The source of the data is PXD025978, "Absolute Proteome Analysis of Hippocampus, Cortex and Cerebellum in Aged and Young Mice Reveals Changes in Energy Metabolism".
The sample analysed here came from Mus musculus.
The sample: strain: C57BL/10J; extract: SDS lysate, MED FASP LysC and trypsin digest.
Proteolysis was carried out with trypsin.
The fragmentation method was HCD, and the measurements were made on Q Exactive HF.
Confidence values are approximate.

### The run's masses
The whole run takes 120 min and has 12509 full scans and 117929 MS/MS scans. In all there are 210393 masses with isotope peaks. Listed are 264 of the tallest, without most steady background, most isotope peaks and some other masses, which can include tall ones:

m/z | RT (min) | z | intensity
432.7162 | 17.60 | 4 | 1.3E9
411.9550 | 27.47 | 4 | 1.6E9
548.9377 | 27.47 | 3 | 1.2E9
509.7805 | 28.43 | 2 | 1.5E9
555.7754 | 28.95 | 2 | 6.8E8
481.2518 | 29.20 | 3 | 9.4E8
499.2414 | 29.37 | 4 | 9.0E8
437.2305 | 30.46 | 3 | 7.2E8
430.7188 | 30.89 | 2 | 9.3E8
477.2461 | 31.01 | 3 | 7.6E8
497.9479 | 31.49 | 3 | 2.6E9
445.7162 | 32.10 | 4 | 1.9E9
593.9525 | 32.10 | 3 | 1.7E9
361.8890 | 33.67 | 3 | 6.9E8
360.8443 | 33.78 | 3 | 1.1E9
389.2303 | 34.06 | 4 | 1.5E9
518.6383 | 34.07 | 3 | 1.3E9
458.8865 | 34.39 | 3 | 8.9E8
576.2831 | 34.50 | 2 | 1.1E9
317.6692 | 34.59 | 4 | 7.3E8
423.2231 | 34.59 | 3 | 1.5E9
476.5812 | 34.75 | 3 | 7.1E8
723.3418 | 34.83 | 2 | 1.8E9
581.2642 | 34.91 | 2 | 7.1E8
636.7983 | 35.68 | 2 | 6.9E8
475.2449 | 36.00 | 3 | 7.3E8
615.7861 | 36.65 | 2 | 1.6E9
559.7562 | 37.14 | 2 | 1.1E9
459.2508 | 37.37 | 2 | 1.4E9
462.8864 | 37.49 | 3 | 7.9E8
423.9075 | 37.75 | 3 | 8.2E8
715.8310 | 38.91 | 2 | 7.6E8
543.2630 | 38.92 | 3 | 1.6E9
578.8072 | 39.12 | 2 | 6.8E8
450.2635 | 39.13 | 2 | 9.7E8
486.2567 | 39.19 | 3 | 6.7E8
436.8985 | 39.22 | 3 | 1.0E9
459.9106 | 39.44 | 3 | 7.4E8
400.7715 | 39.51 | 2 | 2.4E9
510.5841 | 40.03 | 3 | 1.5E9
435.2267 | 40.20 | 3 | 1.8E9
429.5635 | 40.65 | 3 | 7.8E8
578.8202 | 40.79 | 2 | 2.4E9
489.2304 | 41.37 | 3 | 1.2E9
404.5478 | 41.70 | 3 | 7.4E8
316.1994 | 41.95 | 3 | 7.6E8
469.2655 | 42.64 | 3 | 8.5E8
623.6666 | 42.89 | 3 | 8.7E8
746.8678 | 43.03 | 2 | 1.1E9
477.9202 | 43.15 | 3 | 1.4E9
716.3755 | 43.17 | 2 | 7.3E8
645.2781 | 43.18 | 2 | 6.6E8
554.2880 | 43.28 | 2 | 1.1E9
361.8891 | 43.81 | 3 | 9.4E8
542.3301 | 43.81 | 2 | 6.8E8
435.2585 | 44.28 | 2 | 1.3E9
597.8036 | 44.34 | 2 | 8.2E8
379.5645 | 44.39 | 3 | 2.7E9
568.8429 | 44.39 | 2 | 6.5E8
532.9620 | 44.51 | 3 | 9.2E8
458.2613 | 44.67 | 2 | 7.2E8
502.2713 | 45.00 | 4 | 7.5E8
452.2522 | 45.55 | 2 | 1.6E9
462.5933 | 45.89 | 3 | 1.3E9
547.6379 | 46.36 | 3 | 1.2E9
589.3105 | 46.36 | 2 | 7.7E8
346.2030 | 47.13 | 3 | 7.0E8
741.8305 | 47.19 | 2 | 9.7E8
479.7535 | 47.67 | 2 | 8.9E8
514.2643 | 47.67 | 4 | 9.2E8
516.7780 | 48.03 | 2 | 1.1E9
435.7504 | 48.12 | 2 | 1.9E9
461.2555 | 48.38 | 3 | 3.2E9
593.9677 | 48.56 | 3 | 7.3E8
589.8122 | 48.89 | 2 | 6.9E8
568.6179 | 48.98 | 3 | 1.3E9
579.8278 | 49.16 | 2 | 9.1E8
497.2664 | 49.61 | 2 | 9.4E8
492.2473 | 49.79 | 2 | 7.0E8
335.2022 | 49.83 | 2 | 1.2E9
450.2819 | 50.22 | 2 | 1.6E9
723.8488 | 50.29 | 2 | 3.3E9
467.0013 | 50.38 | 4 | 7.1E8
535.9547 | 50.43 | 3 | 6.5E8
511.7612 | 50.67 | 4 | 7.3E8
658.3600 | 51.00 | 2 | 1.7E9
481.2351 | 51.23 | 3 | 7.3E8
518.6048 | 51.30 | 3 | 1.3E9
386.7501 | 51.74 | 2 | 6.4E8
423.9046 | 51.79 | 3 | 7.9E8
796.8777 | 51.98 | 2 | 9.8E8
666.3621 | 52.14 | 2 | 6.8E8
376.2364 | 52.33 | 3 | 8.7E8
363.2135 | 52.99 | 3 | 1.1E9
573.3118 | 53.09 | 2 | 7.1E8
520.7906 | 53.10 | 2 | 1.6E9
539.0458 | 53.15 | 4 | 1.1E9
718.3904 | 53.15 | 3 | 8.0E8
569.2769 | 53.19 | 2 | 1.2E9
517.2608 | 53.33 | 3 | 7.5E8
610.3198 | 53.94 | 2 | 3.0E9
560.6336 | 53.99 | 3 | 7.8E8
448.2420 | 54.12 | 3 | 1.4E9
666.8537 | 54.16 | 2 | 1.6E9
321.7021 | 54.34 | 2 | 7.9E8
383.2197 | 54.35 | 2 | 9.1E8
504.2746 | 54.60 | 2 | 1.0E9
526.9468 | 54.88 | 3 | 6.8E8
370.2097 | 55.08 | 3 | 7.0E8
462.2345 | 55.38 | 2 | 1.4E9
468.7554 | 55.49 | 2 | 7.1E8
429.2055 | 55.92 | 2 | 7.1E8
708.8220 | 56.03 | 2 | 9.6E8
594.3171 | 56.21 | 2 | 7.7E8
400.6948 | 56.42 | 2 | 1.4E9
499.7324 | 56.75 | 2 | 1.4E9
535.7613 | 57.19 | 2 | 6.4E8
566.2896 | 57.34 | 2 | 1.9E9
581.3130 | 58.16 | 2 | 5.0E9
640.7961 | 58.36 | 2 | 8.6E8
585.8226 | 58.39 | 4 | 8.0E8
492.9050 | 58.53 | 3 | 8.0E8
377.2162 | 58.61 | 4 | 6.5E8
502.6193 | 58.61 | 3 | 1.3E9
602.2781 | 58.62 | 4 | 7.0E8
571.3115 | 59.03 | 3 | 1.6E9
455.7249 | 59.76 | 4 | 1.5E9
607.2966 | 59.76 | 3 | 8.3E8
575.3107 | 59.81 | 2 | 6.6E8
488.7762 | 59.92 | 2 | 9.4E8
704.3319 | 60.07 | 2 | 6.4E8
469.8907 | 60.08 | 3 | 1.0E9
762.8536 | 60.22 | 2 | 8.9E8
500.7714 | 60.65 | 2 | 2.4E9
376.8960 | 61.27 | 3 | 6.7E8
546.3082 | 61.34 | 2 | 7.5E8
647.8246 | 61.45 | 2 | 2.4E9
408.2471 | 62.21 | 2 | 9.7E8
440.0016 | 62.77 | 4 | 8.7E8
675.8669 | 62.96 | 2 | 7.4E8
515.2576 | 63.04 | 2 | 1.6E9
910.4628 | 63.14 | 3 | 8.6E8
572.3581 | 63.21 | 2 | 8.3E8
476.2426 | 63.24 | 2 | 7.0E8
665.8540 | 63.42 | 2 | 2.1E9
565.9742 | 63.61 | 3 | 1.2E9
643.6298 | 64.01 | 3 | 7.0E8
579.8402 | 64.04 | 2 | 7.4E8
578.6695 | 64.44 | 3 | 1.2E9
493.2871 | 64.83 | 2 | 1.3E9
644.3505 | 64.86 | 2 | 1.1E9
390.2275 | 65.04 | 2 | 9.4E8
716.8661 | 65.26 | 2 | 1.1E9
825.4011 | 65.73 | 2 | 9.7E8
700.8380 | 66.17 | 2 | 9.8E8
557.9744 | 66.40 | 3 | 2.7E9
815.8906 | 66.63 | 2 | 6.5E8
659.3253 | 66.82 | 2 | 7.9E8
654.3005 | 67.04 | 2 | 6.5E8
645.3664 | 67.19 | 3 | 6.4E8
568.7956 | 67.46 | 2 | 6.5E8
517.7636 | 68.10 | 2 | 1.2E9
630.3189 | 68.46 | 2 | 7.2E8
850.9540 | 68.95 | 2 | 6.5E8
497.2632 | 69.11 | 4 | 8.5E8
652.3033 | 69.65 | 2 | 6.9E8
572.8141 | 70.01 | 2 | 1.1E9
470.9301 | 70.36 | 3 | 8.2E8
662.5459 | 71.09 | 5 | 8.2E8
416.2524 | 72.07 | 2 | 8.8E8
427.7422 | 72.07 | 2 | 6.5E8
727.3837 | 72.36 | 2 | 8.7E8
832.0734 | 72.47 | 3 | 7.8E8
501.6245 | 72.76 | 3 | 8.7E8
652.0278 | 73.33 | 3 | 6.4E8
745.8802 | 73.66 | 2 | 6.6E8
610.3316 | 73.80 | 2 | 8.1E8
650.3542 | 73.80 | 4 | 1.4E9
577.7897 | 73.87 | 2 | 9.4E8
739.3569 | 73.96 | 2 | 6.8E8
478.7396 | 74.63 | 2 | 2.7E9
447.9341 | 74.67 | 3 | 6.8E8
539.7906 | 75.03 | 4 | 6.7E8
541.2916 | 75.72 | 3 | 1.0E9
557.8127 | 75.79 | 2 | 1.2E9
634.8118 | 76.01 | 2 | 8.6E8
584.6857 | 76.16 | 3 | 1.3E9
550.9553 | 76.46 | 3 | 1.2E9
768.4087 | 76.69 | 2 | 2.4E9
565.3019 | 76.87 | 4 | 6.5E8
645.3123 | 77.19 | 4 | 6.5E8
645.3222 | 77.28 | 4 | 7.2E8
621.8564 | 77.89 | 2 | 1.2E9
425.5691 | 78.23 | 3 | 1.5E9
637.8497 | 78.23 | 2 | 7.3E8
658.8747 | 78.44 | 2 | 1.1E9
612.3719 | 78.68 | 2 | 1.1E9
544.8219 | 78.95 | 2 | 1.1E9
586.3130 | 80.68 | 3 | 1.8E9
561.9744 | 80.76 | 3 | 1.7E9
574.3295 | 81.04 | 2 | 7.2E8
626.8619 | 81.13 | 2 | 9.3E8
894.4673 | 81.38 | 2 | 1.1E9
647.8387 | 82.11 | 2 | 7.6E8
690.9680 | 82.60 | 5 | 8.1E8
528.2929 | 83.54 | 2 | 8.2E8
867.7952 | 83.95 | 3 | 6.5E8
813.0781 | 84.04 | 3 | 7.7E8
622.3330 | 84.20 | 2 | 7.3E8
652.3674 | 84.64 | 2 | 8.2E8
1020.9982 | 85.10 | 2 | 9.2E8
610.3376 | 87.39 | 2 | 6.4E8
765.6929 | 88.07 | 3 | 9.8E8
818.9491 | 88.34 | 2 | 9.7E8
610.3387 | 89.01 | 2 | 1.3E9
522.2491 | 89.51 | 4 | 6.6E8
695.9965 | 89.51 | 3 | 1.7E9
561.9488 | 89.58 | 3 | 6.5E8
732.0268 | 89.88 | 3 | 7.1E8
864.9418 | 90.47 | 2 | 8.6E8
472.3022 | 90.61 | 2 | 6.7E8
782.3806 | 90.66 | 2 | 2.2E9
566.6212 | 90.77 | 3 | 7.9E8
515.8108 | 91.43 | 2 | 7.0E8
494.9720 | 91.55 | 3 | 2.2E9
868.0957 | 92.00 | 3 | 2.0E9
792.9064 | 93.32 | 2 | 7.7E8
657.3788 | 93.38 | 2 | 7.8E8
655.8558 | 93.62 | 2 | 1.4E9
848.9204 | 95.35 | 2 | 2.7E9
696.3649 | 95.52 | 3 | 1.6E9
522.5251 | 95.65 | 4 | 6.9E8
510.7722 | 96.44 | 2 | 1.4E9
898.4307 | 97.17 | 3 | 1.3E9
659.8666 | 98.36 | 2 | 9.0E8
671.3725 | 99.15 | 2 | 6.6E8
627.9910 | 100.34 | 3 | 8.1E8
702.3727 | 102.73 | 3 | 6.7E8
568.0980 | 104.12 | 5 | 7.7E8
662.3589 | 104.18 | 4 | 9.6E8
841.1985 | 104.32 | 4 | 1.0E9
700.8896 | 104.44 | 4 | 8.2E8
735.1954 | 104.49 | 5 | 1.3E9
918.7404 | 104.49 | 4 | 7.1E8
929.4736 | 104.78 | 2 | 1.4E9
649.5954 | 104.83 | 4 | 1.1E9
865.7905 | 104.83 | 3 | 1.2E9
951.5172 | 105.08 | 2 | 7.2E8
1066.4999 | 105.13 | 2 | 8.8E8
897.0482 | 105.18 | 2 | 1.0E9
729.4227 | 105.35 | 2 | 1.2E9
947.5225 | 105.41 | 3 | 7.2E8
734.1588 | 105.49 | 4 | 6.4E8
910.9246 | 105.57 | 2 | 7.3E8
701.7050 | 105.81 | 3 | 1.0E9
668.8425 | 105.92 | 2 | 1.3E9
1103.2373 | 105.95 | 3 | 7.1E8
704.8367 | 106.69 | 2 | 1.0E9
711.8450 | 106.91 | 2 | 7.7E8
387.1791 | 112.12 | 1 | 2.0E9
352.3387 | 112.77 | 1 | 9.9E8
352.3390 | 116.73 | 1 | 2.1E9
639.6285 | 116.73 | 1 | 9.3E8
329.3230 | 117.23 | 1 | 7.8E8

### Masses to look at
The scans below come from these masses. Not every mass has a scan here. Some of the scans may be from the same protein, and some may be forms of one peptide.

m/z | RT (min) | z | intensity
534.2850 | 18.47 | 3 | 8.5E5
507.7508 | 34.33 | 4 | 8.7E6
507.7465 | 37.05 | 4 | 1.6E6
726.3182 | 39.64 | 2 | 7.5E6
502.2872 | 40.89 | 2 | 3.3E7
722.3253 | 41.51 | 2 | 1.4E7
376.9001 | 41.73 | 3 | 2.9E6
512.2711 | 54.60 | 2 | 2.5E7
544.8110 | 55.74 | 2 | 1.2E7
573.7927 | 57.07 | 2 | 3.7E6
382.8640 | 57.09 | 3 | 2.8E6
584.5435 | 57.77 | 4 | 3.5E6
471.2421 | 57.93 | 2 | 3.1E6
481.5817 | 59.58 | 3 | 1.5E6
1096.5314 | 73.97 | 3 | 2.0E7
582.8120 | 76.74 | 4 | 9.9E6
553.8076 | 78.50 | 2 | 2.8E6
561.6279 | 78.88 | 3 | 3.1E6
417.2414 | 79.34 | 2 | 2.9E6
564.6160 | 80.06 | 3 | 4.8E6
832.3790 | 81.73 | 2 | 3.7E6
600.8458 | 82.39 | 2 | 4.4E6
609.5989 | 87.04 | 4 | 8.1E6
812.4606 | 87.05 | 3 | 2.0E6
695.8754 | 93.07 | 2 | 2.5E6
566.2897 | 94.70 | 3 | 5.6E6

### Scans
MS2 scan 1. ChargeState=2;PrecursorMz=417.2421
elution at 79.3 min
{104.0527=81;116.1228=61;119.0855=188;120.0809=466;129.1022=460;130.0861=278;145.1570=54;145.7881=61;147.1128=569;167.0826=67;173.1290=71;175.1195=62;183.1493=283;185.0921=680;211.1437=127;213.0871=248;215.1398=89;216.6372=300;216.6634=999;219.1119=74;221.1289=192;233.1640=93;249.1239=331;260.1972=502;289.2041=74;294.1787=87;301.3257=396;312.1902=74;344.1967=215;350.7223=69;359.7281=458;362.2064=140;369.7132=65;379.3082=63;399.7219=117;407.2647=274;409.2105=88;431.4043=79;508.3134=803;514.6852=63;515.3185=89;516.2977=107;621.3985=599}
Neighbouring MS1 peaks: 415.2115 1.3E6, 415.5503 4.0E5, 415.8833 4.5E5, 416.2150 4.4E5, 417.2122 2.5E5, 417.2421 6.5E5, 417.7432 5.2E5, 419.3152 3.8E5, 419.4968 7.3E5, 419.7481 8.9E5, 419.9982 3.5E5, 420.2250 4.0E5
Likeliest peptide: DPLTFLK (prob. 0.99)
Annotation: {"120.08": "imm. F", "129.10": "y1-H2O", "130.09": "y1-NH3", "147.11": "y1", "183.15": "internal PL-CO", "185.09": "a2", "211.14": "internal PL", "213.09": "b2", "215.14": "internal LT", "221.13": "internal TF-CO", "249.12": "internal TF", "260.20": "y2", "294.18": "internal PLT-H2O", "312.19": "internal PLT", "344.20": "internal LTF-H2O", "350.72": "y6-H2O^2", "359.73": "y6^2", "362.21": "internal LTF", "407.26": "y3", "409.21": "b4-H2O", "508.31": "y4", "621.40": "y5"}

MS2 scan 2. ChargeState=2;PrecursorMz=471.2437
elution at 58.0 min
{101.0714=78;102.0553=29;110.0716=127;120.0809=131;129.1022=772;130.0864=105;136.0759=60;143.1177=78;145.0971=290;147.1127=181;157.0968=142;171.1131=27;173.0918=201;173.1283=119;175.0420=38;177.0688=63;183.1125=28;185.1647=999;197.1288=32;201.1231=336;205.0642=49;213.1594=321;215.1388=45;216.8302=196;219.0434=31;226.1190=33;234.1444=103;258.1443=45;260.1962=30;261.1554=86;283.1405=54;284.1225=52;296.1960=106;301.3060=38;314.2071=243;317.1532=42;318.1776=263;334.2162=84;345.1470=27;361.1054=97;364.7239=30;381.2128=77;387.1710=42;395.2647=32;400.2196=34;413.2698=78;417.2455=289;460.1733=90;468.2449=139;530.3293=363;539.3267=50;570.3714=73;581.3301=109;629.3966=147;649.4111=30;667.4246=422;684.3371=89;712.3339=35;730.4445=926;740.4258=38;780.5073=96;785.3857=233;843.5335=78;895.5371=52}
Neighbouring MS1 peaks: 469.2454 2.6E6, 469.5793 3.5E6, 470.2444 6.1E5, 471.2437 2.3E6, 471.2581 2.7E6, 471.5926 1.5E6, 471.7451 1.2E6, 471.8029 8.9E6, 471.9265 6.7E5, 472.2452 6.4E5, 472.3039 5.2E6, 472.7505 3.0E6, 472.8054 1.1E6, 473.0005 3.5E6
Likeliest peptide: GVTCLSFSK (prob. 0.99)
Annotation: {"120.08": "imm. F", "129.10": "a2", "130.09": "y1-NH3", "147.11": "y1", "157.10": "b2", "234.14": "y2", "258.14": "b3", "381.21": "y3", "468.24": "y4", "581.33": "y5", "684.34": "y6", "785.39": "y7"}
Further peaks fit a co-eluting peptide: VITVLVGNK, 2+, precursor 471.80. Ions: b2 213.16, y2 261.16, b3 314.21, y3 318.18, y4 417.25, y5 530.33, y6 629.40, y7 730.44, y8 843.53

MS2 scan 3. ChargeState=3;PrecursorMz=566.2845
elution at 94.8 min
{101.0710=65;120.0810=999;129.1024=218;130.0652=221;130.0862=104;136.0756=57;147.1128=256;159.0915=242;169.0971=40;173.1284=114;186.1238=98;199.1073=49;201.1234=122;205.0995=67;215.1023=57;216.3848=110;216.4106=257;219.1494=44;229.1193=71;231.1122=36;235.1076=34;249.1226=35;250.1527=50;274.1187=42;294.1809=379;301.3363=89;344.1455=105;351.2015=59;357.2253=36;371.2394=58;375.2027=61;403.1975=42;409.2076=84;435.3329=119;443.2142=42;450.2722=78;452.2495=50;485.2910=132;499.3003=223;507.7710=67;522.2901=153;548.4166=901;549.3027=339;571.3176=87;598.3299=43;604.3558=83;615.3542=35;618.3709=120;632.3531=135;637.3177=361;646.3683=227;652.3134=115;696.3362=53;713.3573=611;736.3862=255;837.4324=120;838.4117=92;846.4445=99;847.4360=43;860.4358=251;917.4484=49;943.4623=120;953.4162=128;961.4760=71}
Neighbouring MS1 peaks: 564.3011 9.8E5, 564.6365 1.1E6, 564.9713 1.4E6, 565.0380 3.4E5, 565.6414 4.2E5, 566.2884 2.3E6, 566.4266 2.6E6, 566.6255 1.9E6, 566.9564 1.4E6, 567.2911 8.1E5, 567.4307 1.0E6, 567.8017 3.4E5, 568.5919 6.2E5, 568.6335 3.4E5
Likeliest peptide: NVRDLDFTVDLDFK (prob. 0.90)
Annotation: {"120.08": "imm. F", "129.10": "y1-H2O", "130.09": "y1-NH3", "147.11": "y1", "173.13": "internal TV-CO", "186.12": "a2", "201.12": "internal TV", "215.10": "internal VD", "229.12": "internal DL", "231.11": "internal FT-H2O", "249.12": "internal FT", "294.18": "y2", "344.15": "internal DLD", "409.21": "y3", "443.21": "internal VDLD", "522.29": "y4", "598.33": "b5", "637.32": "y5", "696.34": "b6-NH3", "713.36": "b6", "736.39": "y6", "837.43": "y7", "943.46": "b8-H2O", "961.48": "b8"}

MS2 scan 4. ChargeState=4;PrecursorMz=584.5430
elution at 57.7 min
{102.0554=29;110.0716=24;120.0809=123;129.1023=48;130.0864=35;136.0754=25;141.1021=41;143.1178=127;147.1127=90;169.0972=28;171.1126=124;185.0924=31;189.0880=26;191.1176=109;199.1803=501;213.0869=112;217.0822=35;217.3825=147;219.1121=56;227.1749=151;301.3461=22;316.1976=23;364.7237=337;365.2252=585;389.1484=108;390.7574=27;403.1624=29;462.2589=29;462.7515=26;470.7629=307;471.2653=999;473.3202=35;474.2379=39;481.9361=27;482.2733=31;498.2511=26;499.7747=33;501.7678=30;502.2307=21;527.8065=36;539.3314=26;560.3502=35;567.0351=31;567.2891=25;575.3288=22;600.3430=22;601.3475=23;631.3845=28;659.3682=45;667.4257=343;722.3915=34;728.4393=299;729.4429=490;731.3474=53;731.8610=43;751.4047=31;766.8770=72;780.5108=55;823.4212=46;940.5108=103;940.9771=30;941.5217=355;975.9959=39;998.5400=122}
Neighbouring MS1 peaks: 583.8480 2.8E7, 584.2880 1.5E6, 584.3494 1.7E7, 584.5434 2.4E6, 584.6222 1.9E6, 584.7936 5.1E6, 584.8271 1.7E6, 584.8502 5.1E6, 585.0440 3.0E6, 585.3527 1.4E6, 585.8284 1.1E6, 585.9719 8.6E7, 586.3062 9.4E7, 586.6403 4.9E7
Likeliest peptide: APSEASFSDVRLEEGEASGLRK (prob. 0.90)
Annotation: {"102.06": "imm. E", "120.08": "imm. F", "129.10": "y1-H2O", "130.09": "y1-NH3", "141.10": "a2", "147.11": "y1", "169.10": "b2", "316.20": "y6^2", "473.32": "y4", "481.94": "y13^3", "482.27": "y13^3 M+1", "560.35": "y5", "631.38": "y6", "722.39": "y13^2", "823.42": "y15^2", "976.00": "y18^2"}

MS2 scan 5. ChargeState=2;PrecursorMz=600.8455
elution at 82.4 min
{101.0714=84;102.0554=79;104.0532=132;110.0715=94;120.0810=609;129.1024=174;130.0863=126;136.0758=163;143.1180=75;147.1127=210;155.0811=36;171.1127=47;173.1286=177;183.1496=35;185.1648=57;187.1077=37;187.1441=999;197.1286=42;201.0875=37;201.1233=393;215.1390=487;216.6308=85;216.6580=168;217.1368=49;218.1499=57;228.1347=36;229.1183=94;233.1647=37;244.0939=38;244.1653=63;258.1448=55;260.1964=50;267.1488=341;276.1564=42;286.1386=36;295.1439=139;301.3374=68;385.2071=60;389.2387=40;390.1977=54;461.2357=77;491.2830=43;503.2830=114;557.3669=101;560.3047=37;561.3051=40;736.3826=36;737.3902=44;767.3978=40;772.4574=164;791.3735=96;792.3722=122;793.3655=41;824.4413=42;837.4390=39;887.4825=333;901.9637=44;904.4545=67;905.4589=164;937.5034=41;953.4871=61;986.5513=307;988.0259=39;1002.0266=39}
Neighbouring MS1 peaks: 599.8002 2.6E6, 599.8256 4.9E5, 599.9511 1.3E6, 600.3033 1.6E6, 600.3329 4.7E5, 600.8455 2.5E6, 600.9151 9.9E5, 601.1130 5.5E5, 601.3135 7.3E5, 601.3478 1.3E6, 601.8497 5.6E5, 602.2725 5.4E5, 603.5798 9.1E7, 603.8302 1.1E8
Likeliest peptide: TLVDGLVNIEK (prob. 0.99)
Annotation: {"102.06": "imm. E", "129.10": "y1-H2O", "130.09": "y1-NH3", "147.11": "y1", "187.14": "a2", "197.13": "b2-H2O", "215.14": "b2", "258.14": "y2-H2O", "276.16": "y2", "286.14": "internal DGL", "385.21": "internal LVDG", "389.24": "y3", "503.28": "y4", "772.46": "y7", "887.48": "y8", "986.55": "y9"}

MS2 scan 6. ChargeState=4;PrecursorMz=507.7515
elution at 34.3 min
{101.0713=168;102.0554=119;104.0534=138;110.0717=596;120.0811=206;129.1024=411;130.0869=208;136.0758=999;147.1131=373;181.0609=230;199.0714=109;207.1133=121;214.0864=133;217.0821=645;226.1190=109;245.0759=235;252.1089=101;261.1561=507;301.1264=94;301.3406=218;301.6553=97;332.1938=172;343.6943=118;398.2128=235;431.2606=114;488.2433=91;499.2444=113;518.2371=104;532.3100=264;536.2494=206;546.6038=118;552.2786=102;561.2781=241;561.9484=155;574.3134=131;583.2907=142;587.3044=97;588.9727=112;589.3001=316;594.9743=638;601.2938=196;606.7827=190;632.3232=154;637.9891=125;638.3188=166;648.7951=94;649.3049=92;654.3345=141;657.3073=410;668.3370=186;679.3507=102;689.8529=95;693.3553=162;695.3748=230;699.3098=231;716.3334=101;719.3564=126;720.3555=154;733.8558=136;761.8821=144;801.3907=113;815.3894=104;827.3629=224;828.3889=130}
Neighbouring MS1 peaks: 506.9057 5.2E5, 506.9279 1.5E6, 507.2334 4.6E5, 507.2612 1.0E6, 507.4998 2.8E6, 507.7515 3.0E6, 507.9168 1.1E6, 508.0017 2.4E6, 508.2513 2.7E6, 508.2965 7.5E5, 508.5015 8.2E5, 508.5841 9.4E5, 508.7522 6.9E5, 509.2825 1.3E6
Likeliest peptide: DEVRTLTYRNSMYHNK selected as M+1 (prob. 0.99)
Annotation: {"102.06": "imm. E", "104.05": "imm. M", "110.07": "imm. H", "129.10": "y1-H2O", "130.09": "y1-NH3", "136.08": "imm. Y", "147.11": "y1", "217.08": "a2", "245.08": "b2", "252.11": "internal HN", "261.16": "y2", "398.21": "y3", "561.28": "y4", "561.95": "y13^3", "594.97": "y14^3", "601.29": "b5", "606.78": "y9^2", "637.99": "y15^3", "638.32": "y15^3 M+1", "648.80": "y10-NH3^2", "657.31": "y10^2", "668.34": "b11^2", "733.86": "b12^2", "815.39": "b13^2"}

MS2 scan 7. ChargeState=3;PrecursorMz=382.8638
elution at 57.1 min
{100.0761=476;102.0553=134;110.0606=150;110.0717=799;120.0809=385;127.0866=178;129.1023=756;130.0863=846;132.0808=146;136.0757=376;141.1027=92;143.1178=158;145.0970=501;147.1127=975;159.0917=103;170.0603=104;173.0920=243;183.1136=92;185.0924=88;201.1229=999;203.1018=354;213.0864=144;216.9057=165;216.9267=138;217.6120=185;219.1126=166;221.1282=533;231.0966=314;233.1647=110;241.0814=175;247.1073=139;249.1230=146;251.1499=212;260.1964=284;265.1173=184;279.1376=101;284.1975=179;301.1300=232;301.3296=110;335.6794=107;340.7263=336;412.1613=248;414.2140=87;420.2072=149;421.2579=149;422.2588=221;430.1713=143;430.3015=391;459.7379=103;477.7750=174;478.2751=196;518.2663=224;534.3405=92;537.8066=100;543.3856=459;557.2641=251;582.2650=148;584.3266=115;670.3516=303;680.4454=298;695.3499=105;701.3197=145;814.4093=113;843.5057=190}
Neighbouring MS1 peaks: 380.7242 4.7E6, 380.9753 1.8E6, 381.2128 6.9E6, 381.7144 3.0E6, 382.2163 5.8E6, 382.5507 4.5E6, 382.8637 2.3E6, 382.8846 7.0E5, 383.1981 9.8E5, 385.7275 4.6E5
Likeliest peptide: DLTFLHEGSK (prob. 0.99)
Annotation: {"102.06": "imm. E", "110.07": "imm. H", "120.08": "imm. F", "129.10": "y1-H2O", "130.09": "y1-NH3", "147.11": "y1", "201.12": "a2", "279.14": "y5^2", "335.68": "y6^2", "420.21": "y4", "459.74": "y8^2", "557.26": "y5", "670.35": "y6"}
Further peaks fit a co-eluting peptide: ATEYHLGLLK, 3+, precursor 382.22. Ions: b2 173.09, y2 260.20, y4 430.30, y5 543.39, y6 680.45, y7 843.51

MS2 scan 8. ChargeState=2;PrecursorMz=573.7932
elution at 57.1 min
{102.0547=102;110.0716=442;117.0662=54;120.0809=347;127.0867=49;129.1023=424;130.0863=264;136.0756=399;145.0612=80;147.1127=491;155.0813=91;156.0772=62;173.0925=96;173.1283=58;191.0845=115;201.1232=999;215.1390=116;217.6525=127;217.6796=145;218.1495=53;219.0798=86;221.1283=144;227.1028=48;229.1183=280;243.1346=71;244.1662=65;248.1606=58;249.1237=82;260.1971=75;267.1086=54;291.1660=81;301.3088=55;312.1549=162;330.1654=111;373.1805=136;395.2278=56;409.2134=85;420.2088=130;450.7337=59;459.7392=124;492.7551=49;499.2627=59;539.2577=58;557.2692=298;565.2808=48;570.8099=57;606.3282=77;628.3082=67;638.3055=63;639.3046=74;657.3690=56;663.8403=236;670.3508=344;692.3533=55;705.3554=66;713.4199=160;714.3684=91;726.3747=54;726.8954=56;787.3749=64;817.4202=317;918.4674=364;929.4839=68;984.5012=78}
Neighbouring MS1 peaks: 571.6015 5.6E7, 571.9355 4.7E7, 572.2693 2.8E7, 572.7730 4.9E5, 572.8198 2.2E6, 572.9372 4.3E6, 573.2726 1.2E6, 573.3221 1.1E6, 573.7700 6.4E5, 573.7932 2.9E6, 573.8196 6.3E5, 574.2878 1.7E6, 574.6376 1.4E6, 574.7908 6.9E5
The same neutral mass as scan 7, at another charge and at about the same time. The peaks in common include that scan's y1, y4, y5, y6 and y8^2.
Likeliest peptide: DLTFLHEGSK (prob. 0.99)
Annotation: {"102.05": "imm. E", "110.07": "imm. H", "117.07": "internal GS-CO", "120.08": "imm. F", "129.10": "y1-H2O", "130.09": "y1-NH3", "145.06": "internal GS", "147.11": "y1", "201.12": "a2", "215.14": "internal LT", "221.13": "internal TF-CO", "229.12": "b2", "249.12": "internal TF", "267.11": "internal HE", "291.17": "y3", "312.15": "b3-H2O", "330.17": "b3", "409.21": "y7^2", "420.21": "y4", "450.73": "y8-H2O^2", "459.74": "y8^2", "499.26": "internal TFLH", "539.26": "y5-H2O", "557.27": "y5", "565.28": "prec-NH3^2", "670.35": "y6", "817.42": "y7", "918.47": "y8"}

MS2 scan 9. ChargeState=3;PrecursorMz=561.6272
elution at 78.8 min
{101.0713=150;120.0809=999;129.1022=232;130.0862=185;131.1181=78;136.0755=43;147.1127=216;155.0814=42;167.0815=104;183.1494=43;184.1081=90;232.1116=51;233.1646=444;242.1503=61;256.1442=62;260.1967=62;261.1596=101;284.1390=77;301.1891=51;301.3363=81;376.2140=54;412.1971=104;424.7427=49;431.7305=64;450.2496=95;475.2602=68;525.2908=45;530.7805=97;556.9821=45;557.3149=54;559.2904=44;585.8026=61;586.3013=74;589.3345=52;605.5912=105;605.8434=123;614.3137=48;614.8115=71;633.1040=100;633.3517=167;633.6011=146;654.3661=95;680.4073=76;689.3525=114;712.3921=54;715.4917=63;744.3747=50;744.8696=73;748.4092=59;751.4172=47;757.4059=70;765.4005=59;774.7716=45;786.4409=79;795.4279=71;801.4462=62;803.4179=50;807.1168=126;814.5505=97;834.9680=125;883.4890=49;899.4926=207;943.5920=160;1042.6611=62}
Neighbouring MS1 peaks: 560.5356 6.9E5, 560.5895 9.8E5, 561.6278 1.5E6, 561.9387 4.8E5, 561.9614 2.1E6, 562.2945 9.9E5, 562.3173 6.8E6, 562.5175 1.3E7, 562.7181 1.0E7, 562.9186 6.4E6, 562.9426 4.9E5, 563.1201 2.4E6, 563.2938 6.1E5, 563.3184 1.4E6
Likeliest peptide: QMPWQLPLEQREK (prob. 0.70)
Annotation: {"101.07": "a1", "129.10": "y1-H2O", "130.09": "y1-NH3", "147.11": "y1", "232.11": "a2", "450.25": "y7^2", "475.26": "y11^3", "689.35": "y5", "712.39": "y11^2", "899.49": "y7"}

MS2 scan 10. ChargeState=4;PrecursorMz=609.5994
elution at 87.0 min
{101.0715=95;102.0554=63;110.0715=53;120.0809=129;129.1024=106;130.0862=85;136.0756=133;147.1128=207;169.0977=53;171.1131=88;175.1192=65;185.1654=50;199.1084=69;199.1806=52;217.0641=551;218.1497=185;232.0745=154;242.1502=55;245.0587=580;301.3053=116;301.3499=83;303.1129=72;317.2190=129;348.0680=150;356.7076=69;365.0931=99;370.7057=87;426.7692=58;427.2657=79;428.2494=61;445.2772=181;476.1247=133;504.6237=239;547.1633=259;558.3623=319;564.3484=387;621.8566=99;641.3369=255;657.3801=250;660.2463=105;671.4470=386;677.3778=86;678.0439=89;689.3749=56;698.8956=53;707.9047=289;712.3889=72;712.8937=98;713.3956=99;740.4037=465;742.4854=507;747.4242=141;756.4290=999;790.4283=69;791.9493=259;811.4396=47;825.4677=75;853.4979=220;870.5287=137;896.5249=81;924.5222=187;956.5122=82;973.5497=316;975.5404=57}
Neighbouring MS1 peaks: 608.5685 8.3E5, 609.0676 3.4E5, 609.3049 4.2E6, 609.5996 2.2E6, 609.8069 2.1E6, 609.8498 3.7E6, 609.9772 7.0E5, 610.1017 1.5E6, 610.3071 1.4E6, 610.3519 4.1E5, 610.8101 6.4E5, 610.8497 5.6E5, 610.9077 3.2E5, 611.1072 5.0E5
Likeliest peptide: GQRVAEVIAPTADGTAVELIRLR (prob. 0.90)
Annotation: {"101.07": "imm. Q", "102.06": "imm. E", "175.12": "y1", "370.71": "b7^2", "504.62": "y14^3", "564.35": "y10^2", "621.86": "y11^2", "641.34": "b6", "657.38": "y12^2", "698.90": "y13-H2O^2", "707.90": "y13^2", "740.40": "b7", "747.42": "y14-H2O^2", "756.43": "y14^2", "791.95": "y15^2", "853.50": "b8", "924.52": "b9"}

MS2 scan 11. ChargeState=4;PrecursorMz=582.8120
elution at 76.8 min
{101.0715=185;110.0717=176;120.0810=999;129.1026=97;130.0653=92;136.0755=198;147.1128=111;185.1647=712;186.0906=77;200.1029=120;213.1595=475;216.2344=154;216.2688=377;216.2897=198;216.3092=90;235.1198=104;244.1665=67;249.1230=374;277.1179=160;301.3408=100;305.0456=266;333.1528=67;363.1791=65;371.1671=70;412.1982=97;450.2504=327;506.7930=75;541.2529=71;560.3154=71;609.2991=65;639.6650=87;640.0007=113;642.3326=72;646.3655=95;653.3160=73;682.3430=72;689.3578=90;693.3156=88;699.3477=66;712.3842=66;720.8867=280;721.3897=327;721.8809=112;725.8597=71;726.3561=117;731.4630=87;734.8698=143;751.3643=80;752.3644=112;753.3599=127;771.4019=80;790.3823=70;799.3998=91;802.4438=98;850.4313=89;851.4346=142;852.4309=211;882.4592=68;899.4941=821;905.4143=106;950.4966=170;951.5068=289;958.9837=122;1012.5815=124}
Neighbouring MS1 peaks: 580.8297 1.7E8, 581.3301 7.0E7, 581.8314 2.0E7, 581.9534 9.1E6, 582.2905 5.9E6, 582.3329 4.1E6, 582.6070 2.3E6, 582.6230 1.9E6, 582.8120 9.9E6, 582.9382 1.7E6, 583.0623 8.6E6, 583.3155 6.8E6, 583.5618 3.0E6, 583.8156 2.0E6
Likeliest peptide: VLAQPHQMPWQLPLEQREK (prob. 0.99)
Annotation: {"101.07": "imm. Q", "110.07": "imm. H", "129.10": "y1-H2O", "147.11": "y1", "185.16": "a2", "213.16": "b2", "363.18": "internal QPH", "412.20": "internal PWQ", "450.25": "y7^2", "506.79": "y8^2", "560.32": "y4", "639.67": "y15^3", "640.00": "y15^3 M+1", "646.37": "b6", "689.36": "y5", "712.38": "y11^2", "802.44": "y6", "882.46": "y7-NH3", "899.49": "y7", "1012.58": "y8"}

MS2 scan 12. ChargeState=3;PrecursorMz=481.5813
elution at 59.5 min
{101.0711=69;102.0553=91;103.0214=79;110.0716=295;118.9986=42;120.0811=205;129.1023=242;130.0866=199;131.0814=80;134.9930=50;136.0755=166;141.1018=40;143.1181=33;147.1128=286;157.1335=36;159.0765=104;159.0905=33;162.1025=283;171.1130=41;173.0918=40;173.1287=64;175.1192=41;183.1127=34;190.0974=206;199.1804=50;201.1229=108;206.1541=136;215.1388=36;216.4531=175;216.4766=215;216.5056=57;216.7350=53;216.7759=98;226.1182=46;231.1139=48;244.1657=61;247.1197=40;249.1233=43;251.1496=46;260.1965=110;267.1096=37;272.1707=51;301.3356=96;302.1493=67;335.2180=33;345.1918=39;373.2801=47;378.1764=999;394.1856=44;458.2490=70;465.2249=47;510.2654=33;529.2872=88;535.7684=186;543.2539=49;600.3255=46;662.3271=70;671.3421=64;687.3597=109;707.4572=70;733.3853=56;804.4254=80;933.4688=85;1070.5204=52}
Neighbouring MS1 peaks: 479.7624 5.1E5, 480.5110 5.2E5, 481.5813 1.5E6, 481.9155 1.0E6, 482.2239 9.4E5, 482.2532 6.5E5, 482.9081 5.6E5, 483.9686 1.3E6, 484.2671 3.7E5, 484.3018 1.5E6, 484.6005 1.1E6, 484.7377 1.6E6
Likeliest peptide: TGTLHEACEQLLK (prob. 0.99)
Annotation: {"101.07": "imm. Q", "102.06": "imm. E", "110.07": "imm. H", "129.10": "y1-H2O", "130.09": "y1-NH3", "131.08": "a2", "147.11": "y1", "159.08": "b2", "260.20": "y2", "373.28": "y3", "510.27": "b5", "535.77": "y9^2", "671.34": "y12^2", "733.39": "y6", "804.43": "y7", "933.47": "y8", "1070.52": "y9"}

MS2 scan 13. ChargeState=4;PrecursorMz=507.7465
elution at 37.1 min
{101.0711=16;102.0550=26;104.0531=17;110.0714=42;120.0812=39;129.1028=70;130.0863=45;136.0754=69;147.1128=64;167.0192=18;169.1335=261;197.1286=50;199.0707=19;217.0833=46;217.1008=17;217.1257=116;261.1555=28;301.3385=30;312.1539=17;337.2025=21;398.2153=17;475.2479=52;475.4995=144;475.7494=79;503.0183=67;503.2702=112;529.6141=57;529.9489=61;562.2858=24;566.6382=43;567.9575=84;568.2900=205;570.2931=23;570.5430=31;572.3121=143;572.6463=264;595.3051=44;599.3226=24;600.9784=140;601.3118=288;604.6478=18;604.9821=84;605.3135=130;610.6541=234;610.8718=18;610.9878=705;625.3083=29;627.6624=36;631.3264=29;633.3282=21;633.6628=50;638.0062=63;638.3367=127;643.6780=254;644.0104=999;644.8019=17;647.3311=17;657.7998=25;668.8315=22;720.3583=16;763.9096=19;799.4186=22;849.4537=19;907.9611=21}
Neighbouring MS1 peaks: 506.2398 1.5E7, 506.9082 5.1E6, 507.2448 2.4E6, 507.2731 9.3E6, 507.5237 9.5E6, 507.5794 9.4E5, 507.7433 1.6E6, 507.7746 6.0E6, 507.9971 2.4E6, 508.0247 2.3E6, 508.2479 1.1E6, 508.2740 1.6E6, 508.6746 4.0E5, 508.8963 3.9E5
Likeliest peptide: DEVRTLTYRN(+0.98)SMYHNK (prob. 0.40)
Annotation: {"102.06": "imm. E", "104.05": "imm. M", "110.07": "imm. H", "129.10": "y1-H2O", "130.09": "y1-NH3", "136.08": "imm. Y", "147.11": "y1", "217.08": "a2", "261.16": "y2", "398.22": "y3", "562.29": "y13^3", "595.31": "y14^3", "625.31": "b10^2", "657.80": "y10^2", "668.83": "b11^2"}

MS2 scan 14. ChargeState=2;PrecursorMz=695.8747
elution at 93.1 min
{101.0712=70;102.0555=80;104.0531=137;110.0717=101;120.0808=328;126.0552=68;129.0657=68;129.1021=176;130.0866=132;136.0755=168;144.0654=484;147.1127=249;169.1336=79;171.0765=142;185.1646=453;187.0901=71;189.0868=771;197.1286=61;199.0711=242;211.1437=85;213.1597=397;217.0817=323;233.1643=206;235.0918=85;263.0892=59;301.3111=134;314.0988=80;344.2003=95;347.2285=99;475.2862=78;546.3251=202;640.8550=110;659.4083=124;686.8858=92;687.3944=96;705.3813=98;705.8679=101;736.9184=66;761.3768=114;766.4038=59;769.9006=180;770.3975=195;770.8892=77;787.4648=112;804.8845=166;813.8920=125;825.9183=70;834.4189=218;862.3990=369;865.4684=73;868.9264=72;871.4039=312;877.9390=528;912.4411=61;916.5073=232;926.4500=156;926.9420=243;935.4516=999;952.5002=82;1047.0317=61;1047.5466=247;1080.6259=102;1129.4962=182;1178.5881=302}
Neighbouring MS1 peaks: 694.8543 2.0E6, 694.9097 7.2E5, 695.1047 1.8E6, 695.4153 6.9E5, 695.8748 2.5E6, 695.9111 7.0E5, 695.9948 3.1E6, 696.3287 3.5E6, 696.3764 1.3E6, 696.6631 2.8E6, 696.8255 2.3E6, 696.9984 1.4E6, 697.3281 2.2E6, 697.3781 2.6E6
Likeliest peptide: LVMMEQIAQSLK (prob. 0.99)
Annotation: {"101.07": "imm. Q", "102.06": "imm. E", "104.05": "imm. M", "129.10": "y1-H2O", "130.09": "y1-NH3", "147.11": "y1", "185.16": "a2", "213.16": "b2", "344.20": "b3", "347.23": "y3", "475.29": "y4", "546.33": "y5", "659.41": "y6", "787.46": "y7", "916.51": "y8", "1047.55": "y9", "1178.59": "y10"}

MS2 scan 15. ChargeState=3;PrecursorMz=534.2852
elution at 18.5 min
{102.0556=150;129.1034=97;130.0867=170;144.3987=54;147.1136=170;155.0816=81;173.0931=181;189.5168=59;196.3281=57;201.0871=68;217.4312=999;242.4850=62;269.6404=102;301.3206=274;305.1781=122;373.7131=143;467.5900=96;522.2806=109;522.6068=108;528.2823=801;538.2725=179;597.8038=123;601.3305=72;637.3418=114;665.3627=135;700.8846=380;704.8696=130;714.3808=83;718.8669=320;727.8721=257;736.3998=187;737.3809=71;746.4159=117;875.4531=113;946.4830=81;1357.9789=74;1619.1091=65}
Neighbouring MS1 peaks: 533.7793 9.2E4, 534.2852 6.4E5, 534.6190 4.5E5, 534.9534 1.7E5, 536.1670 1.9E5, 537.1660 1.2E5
Likeliest peptide: EAAQRVAESNRLEK (prob. 0.99)
Annotation: {"102.06": "a1", "129.10": "y1-H2O", "130.09": "y1-NH3", "147.11": "y1", "173.09": "a2", "201.09": "b2", "269.64": "b5-H2O^2", "373.71": "y6^2", "467.59": "y12^3", "528.28": "prec-H2O^3", "538.27": "b5-H2O", "597.80": "b11-H2O^2", "601.33": "y10^2", "637.34": "b6-H2O", "665.36": "y11^2", "700.88": "y12^2", "718.87": "b13-H2O^2", "727.87": "b13^2", "736.40": "y13^2", "746.42": "y6", "875.45": "y7", "946.48": "y8"}

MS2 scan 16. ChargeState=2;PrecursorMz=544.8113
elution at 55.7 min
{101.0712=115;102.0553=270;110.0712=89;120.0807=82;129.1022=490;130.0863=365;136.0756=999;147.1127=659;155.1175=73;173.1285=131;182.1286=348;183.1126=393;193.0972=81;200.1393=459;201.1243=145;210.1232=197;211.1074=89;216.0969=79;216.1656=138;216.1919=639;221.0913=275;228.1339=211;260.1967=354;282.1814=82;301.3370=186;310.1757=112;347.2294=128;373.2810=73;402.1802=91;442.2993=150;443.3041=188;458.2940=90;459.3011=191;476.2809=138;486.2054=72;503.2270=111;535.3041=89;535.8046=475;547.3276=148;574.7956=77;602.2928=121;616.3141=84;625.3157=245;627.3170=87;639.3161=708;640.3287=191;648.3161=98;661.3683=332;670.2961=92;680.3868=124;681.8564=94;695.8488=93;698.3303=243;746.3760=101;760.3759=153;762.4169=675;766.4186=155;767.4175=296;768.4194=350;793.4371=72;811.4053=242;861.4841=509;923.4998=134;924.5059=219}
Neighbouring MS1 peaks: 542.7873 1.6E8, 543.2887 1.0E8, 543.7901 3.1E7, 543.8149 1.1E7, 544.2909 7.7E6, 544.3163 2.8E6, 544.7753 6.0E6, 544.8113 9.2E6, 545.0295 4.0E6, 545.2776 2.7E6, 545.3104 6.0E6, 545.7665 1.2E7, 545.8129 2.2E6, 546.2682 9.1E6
Likeliest peptide: QVVTNACLIK (prob. 0.99)
Annotation: {"101.07": "a1", "129.10": "y1-H2O", "130.09": "y1-NH3", "147.11": "y1", "200.14": "a2", "210.12": "b2-H2O", "211.11": "b2-NH3", "228.13": "b2", "260.20": "y2", "310.18": "b3-NH3", "373.28": "y3", "402.18": "internal NACL", "535.80": "prec-H2O^2", "547.33": "y5", "661.37": "y6", "698.33": "b7-H2O", "762.42": "y7", "811.41": "b8-H2O", "861.48": "y8"}

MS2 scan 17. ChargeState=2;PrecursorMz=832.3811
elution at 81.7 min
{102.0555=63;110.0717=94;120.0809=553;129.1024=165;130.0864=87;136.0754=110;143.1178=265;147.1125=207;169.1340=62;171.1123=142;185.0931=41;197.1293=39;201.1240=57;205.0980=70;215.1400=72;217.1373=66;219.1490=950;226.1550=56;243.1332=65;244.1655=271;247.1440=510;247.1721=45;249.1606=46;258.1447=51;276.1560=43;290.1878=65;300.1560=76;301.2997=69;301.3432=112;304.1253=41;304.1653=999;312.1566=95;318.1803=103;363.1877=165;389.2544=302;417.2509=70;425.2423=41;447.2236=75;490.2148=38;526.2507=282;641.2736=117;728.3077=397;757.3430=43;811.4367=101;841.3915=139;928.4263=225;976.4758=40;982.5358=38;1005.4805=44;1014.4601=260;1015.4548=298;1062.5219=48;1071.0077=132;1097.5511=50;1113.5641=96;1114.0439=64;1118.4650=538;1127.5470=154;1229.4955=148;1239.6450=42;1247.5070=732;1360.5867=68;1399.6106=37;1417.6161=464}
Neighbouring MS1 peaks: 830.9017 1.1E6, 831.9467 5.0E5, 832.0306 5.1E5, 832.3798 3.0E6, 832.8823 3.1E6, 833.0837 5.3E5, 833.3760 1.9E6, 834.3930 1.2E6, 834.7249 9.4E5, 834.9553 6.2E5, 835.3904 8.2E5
Likeliest peptide: VFGIECSSISDYSEK (prob. 0.99)
Annotation: {"102.06": "imm. E", "120.08": "imm. F", "129.10": "y1-H2O", "130.09": "y1-NH3", "136.08": "imm. Y", "143.12": "internal GI-CO", "147.11": "y1", "171.11": "internal GI", "201.12": "internal SI", "205.10": "internal FG", "215.14": "internal IE-CO", "219.15": "a2", "243.13": "internal IE", "247.14": "b2", "258.14": "y2-H2O", "276.16": "y2", "300.16": "internal GIE", "304.17": "b3", "318.18": "internal FGI", "363.19": "y3", "389.25": "a4", "417.25": "b4", "447.22": "internal FGIE", "526.25": "y4", "641.27": "y5", "728.31": "y6", "841.39": "y7", "928.43": "y8", "1005.48": "b10-H2O", "1015.45": "y9", "1118.47": "y10", "1229.50": "y11-H2O", "1247.51": "y11", "1360.59": "y12", "1399.61": "y13-H2O", "1417.62": "y13"}

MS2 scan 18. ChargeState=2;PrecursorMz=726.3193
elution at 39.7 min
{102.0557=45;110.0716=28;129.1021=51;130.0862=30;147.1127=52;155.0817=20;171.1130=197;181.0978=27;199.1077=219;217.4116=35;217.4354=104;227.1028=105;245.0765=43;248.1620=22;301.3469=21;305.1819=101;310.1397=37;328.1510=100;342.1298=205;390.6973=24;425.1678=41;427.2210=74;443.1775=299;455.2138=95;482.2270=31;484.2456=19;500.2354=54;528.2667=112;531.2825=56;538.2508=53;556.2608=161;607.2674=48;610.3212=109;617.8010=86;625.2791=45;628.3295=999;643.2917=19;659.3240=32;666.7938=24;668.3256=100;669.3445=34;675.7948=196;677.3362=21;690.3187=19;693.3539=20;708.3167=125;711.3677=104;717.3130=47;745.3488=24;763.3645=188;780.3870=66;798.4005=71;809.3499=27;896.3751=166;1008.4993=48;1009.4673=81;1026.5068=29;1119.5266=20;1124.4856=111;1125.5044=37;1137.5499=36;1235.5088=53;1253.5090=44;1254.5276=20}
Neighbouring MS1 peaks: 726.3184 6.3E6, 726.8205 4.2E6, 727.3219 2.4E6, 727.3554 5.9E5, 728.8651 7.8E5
Likeliest peptide: EDPSENSQSSMIK (prob. 0.65)
Annotation: {"102.06": "a1", "129.10": "y1-H2O", "130.09": "y1-NH3", "147.11": "y1", "245.08": "b2", "342.13": "b3", "390.70": "y7^2", "693.35": "y6", "717.31": "prec-H2O^2", "763.36": "y7-NH3", "780.39": "y7"}

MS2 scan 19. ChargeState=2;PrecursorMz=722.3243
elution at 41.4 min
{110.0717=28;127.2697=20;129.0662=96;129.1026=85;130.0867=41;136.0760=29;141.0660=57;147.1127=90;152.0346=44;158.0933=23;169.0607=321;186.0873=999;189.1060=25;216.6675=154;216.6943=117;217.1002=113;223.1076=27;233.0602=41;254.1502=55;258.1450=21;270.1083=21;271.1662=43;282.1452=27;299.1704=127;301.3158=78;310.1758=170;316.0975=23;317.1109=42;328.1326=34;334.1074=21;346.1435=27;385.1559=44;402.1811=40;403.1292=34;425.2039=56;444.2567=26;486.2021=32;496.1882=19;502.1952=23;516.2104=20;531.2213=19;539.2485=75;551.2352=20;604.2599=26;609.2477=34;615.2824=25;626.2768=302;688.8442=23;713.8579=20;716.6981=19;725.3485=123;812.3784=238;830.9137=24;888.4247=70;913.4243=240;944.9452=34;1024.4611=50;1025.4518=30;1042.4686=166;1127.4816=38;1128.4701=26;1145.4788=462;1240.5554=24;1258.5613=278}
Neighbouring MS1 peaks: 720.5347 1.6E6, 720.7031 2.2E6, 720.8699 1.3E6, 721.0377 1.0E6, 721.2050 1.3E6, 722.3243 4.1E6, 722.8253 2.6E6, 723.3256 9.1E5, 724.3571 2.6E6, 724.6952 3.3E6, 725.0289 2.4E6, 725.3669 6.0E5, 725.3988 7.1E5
Likeliest peptide: GQLCETSVSNDYK (prob. 0.99)
Annotation: {"129.10": "y1-H2O", "130.09": "y1-NH3", "136.08": "imm. Y", "147.11": "y1", "158.09": "a2", "169.06": "b2-NH3", "186.09": "b2", "189.11": "internal LC-CO", "217.10": "internal LC", "233.06": "internal CE", "282.15": "b3-NH3", "299.17": "b3", "310.18": "y2", "316.10": "internal CET-H2O", "317.11": "internal SND", "328.13": "internal LCE-H2O", "334.11": "internal CET", "346.14": "internal LCE", "385.16": "b4-NH3", "402.18": "b4", "425.20": "y3", "531.22": "b5", "539.25": "y4", "609.25": "y5-NH3", "626.28": "y5", "725.35": "y6", "812.38": "y7", "913.42": "y8", "1024.46": "y9-H2O", "1025.45": "y9-NH3", "1042.47": "y9", "1145.48": "y10", "1240.56": "y11-H2O", "1258.56": "y11"}

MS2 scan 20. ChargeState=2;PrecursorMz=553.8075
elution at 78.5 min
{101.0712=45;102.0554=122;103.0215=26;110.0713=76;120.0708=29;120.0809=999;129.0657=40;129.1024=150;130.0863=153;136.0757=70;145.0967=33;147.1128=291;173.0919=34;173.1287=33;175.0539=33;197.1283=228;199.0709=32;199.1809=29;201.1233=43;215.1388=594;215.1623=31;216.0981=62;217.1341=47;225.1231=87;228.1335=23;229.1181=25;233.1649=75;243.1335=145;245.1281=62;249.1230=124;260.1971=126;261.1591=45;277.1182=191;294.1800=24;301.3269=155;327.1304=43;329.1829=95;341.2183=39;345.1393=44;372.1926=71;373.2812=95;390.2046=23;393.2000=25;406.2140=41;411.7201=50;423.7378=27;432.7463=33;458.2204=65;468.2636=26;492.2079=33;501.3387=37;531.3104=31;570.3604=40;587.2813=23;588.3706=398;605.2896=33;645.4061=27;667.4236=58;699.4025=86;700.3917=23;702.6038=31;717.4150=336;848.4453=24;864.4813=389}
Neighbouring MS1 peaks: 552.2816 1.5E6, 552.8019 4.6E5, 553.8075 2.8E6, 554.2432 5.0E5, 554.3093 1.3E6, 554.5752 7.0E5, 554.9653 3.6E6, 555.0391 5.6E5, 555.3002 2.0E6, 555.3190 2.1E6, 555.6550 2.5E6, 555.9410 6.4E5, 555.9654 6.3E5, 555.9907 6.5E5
Likeliest peptide: ELFESQLLK (prob. 0.99)
Annotation: {"101.07": "imm. Q", "102.06": "a1", "120.08": "imm. F", "129.10": "y1-H2O", "130.09": "y1-NH3", "147.11": "y1", "215.14": "a2", "216.10": "internal SQ", "225.12": "b2-H2O", "233.16": "internal LF-CO", "243.13": "b2", "249.12": "internal FE-CO", "260.20": "y2", "261.16": "internal LF", "277.12": "internal FE", "327.13": "internal ESQ-H2O", "329.18": "internal SQL", "345.14": "internal ESQ", "372.19": "b3-H2O", "373.28": "y3", "390.20": "b3", "423.74": "y7-H2O^2", "432.75": "y7^2", "492.21": "internal FESQ", "501.34": "y4", "570.36": "y5-H2O", "588.37": "y5", "699.40": "y6-H2O", "700.39": "y6-NH3", "717.42": "y6", "864.48": "y7"}

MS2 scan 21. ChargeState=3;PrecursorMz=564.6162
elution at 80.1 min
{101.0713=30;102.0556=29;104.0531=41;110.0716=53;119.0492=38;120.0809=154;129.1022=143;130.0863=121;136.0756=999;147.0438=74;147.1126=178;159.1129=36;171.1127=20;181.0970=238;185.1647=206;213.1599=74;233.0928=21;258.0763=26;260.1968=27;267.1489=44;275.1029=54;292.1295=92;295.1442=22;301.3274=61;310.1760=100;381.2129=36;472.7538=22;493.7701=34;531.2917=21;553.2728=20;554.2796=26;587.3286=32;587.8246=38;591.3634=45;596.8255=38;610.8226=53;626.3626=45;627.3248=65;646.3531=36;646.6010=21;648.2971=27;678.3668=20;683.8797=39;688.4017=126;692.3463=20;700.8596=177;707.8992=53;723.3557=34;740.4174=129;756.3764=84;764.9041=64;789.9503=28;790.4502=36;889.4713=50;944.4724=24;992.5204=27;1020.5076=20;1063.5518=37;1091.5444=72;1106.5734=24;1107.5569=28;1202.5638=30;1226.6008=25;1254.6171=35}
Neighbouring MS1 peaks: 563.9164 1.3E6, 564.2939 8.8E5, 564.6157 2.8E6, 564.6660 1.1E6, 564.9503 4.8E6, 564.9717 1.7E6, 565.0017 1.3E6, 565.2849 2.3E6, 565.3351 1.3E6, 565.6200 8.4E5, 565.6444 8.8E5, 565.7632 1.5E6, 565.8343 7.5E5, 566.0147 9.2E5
Likeliest peptide: YQFFNLRPNMAYK (prob. 0.99)
Annotation: {"101.07": "imm. Q", "104.05": "imm. M", "120.08": "imm. F", "129.10": "y1-H2O", "130.09": "y1-NH3", "136.08": "imm. Y", "147.11": "y1", "267.15": "internal FF-CO", "275.10": "b2-NH3", "292.13": "b2", "295.14": "internal FF", "310.18": "y2", "381.21": "y3", "627.32": "y10^2", "692.35": "y11-NH3^2", "700.86": "y11^2", "723.36": "y6", "756.38": "y12-NH3^2", "992.52": "y8", "1106.57": "y9"}

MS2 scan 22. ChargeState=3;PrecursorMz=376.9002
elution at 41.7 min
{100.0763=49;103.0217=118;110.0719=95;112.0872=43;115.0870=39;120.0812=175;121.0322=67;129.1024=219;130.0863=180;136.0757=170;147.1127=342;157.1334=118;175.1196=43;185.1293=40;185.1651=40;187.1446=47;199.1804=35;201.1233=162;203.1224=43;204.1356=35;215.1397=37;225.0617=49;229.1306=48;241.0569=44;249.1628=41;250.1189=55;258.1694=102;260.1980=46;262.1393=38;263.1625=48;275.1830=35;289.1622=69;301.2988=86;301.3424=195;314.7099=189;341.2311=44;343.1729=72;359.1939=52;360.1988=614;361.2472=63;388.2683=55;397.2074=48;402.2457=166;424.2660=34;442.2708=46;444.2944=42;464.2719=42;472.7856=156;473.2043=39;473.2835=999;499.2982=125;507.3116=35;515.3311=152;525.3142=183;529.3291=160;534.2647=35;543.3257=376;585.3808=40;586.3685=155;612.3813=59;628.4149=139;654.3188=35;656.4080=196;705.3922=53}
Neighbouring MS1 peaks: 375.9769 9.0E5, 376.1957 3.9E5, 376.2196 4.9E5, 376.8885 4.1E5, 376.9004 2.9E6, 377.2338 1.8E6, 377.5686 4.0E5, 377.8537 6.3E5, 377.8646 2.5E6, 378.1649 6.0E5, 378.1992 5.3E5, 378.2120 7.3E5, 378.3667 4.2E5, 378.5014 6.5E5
Likeliest peptide: ALRTTLLNRA (prob. 0.99)
Annotation: {"112.09": "imm. R-NH3", "157.13": "a2", "185.13": "b2", "187.14": "internal TL-CO", "215.14": "internal TL", "229.13": "y2-NH3", "263.16": "b5-H2O^2", "341.23": "b3", "343.17": "y3-NH3", "360.20": "y3", "424.27": "b4-H2O", "464.27": "y8-NH3^2", "472.79": "y8^2", "473.28": "y4", "515.33": "a5", "525.31": "b5-H2O", "529.33": "y9^2", "543.33": "b5", "586.37": "y5", "628.41": "a6", "656.41": "b6"}

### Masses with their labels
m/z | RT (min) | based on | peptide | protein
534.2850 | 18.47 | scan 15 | EAAQRVAESNRLEK | Rimbp2
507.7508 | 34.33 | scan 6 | DEVRTLTYRNSMYHNK selected as M+1 | Prmt8
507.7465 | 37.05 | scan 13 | DEVRTLTYRN(+0.98)SMYHNK (only a guess) | Prmt8, if the peptide is right
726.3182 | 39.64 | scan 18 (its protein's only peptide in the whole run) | EDPSENSQSSMIK (uncertain) | Lgr4, if the peptide is right (rests on one peptide)
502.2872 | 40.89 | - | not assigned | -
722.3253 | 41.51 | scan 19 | GQLCETSVSNDYK | Prmt8
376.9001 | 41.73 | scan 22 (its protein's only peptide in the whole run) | ALRTTLLNRA | Rasgef1a (rests on one peptide)
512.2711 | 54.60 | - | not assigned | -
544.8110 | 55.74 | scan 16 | QVVTNACLIK | Prmt8
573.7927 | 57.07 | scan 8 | DLTFLHEGSK | Rapgefl1
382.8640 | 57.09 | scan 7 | DLTFLHEGSK | Rapgefl1
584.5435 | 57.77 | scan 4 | APSEASFSDVRLEEGEASGLRK | Cog3
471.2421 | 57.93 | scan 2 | GVTCLSFSK | Smu1
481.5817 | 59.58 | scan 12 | TGTLHEACEQLLK | Cog3
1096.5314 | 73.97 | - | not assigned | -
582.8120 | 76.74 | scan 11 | VLAQPHQMPWQLPLEQREK | Rimbp2
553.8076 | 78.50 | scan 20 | ELFESQLLK | Cyp7b1
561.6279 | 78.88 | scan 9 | QMPWQLPLEQREK (uncertain) | Rimbp2, if the peptide is right
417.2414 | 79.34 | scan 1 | DPLTFLK | Cyp7b1
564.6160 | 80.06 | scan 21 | YQFFNLRPNMAYK | Rimbp2
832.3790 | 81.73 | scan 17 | VFGIECSSISDYSEK | Prmt8
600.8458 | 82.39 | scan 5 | TLVDGLVNIEK | Rapgefl1
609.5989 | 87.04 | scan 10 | GQRVAEVIAPTADGTAVELIRLR | Rimbp2
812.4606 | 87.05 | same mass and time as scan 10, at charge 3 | GQRVAEVIAPTADGTAVELIRLR | Rimbp2
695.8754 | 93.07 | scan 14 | LVMMEQIAQSLK | Cog3
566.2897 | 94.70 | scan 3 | NVRDLDFTVDLDFK | Prmt8

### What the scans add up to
- Scans 1 and 20: 2 peptides of Cytochrome P450 7B1 (Cyp7b1, Q60991). These scans cover residues 63-69 and 161-169 of its 507 residues.
- Scans 3, 6, 16, 17 and 19: 5 peptides of Protein arginine N-methyltransferase 8 (Prmt8, Q6PAK3). These scans cover residues 92-107, 137-151, 267-276 and 366-392 of its 394 residues. Scan 13 may belong here too.
- Scans 4, 12 and 14: 3 peptides of Conserved oligomeric Golgi complex subunit 3 (Cog3, Q8CI04). These scans cover residues 161-173, 484-495 and 501-522 of its 820 residues.
- Scans 5, 7 and 8: 2 peptides of Rap guanine nucleotide exchange factor-like 1 (Rapgefl1, Q68EF8). These scans cover residues 582-602 of its 662 residues.
- Scans 10, 11, 15 and 21: 4 peptides of RIMS-binding protein 2 (Rimbp2, Q80U40). These scans cover residues 453-465, 468-486, 547-569 and 691-704 of its 1072 residues. Scan 9 may belong here too.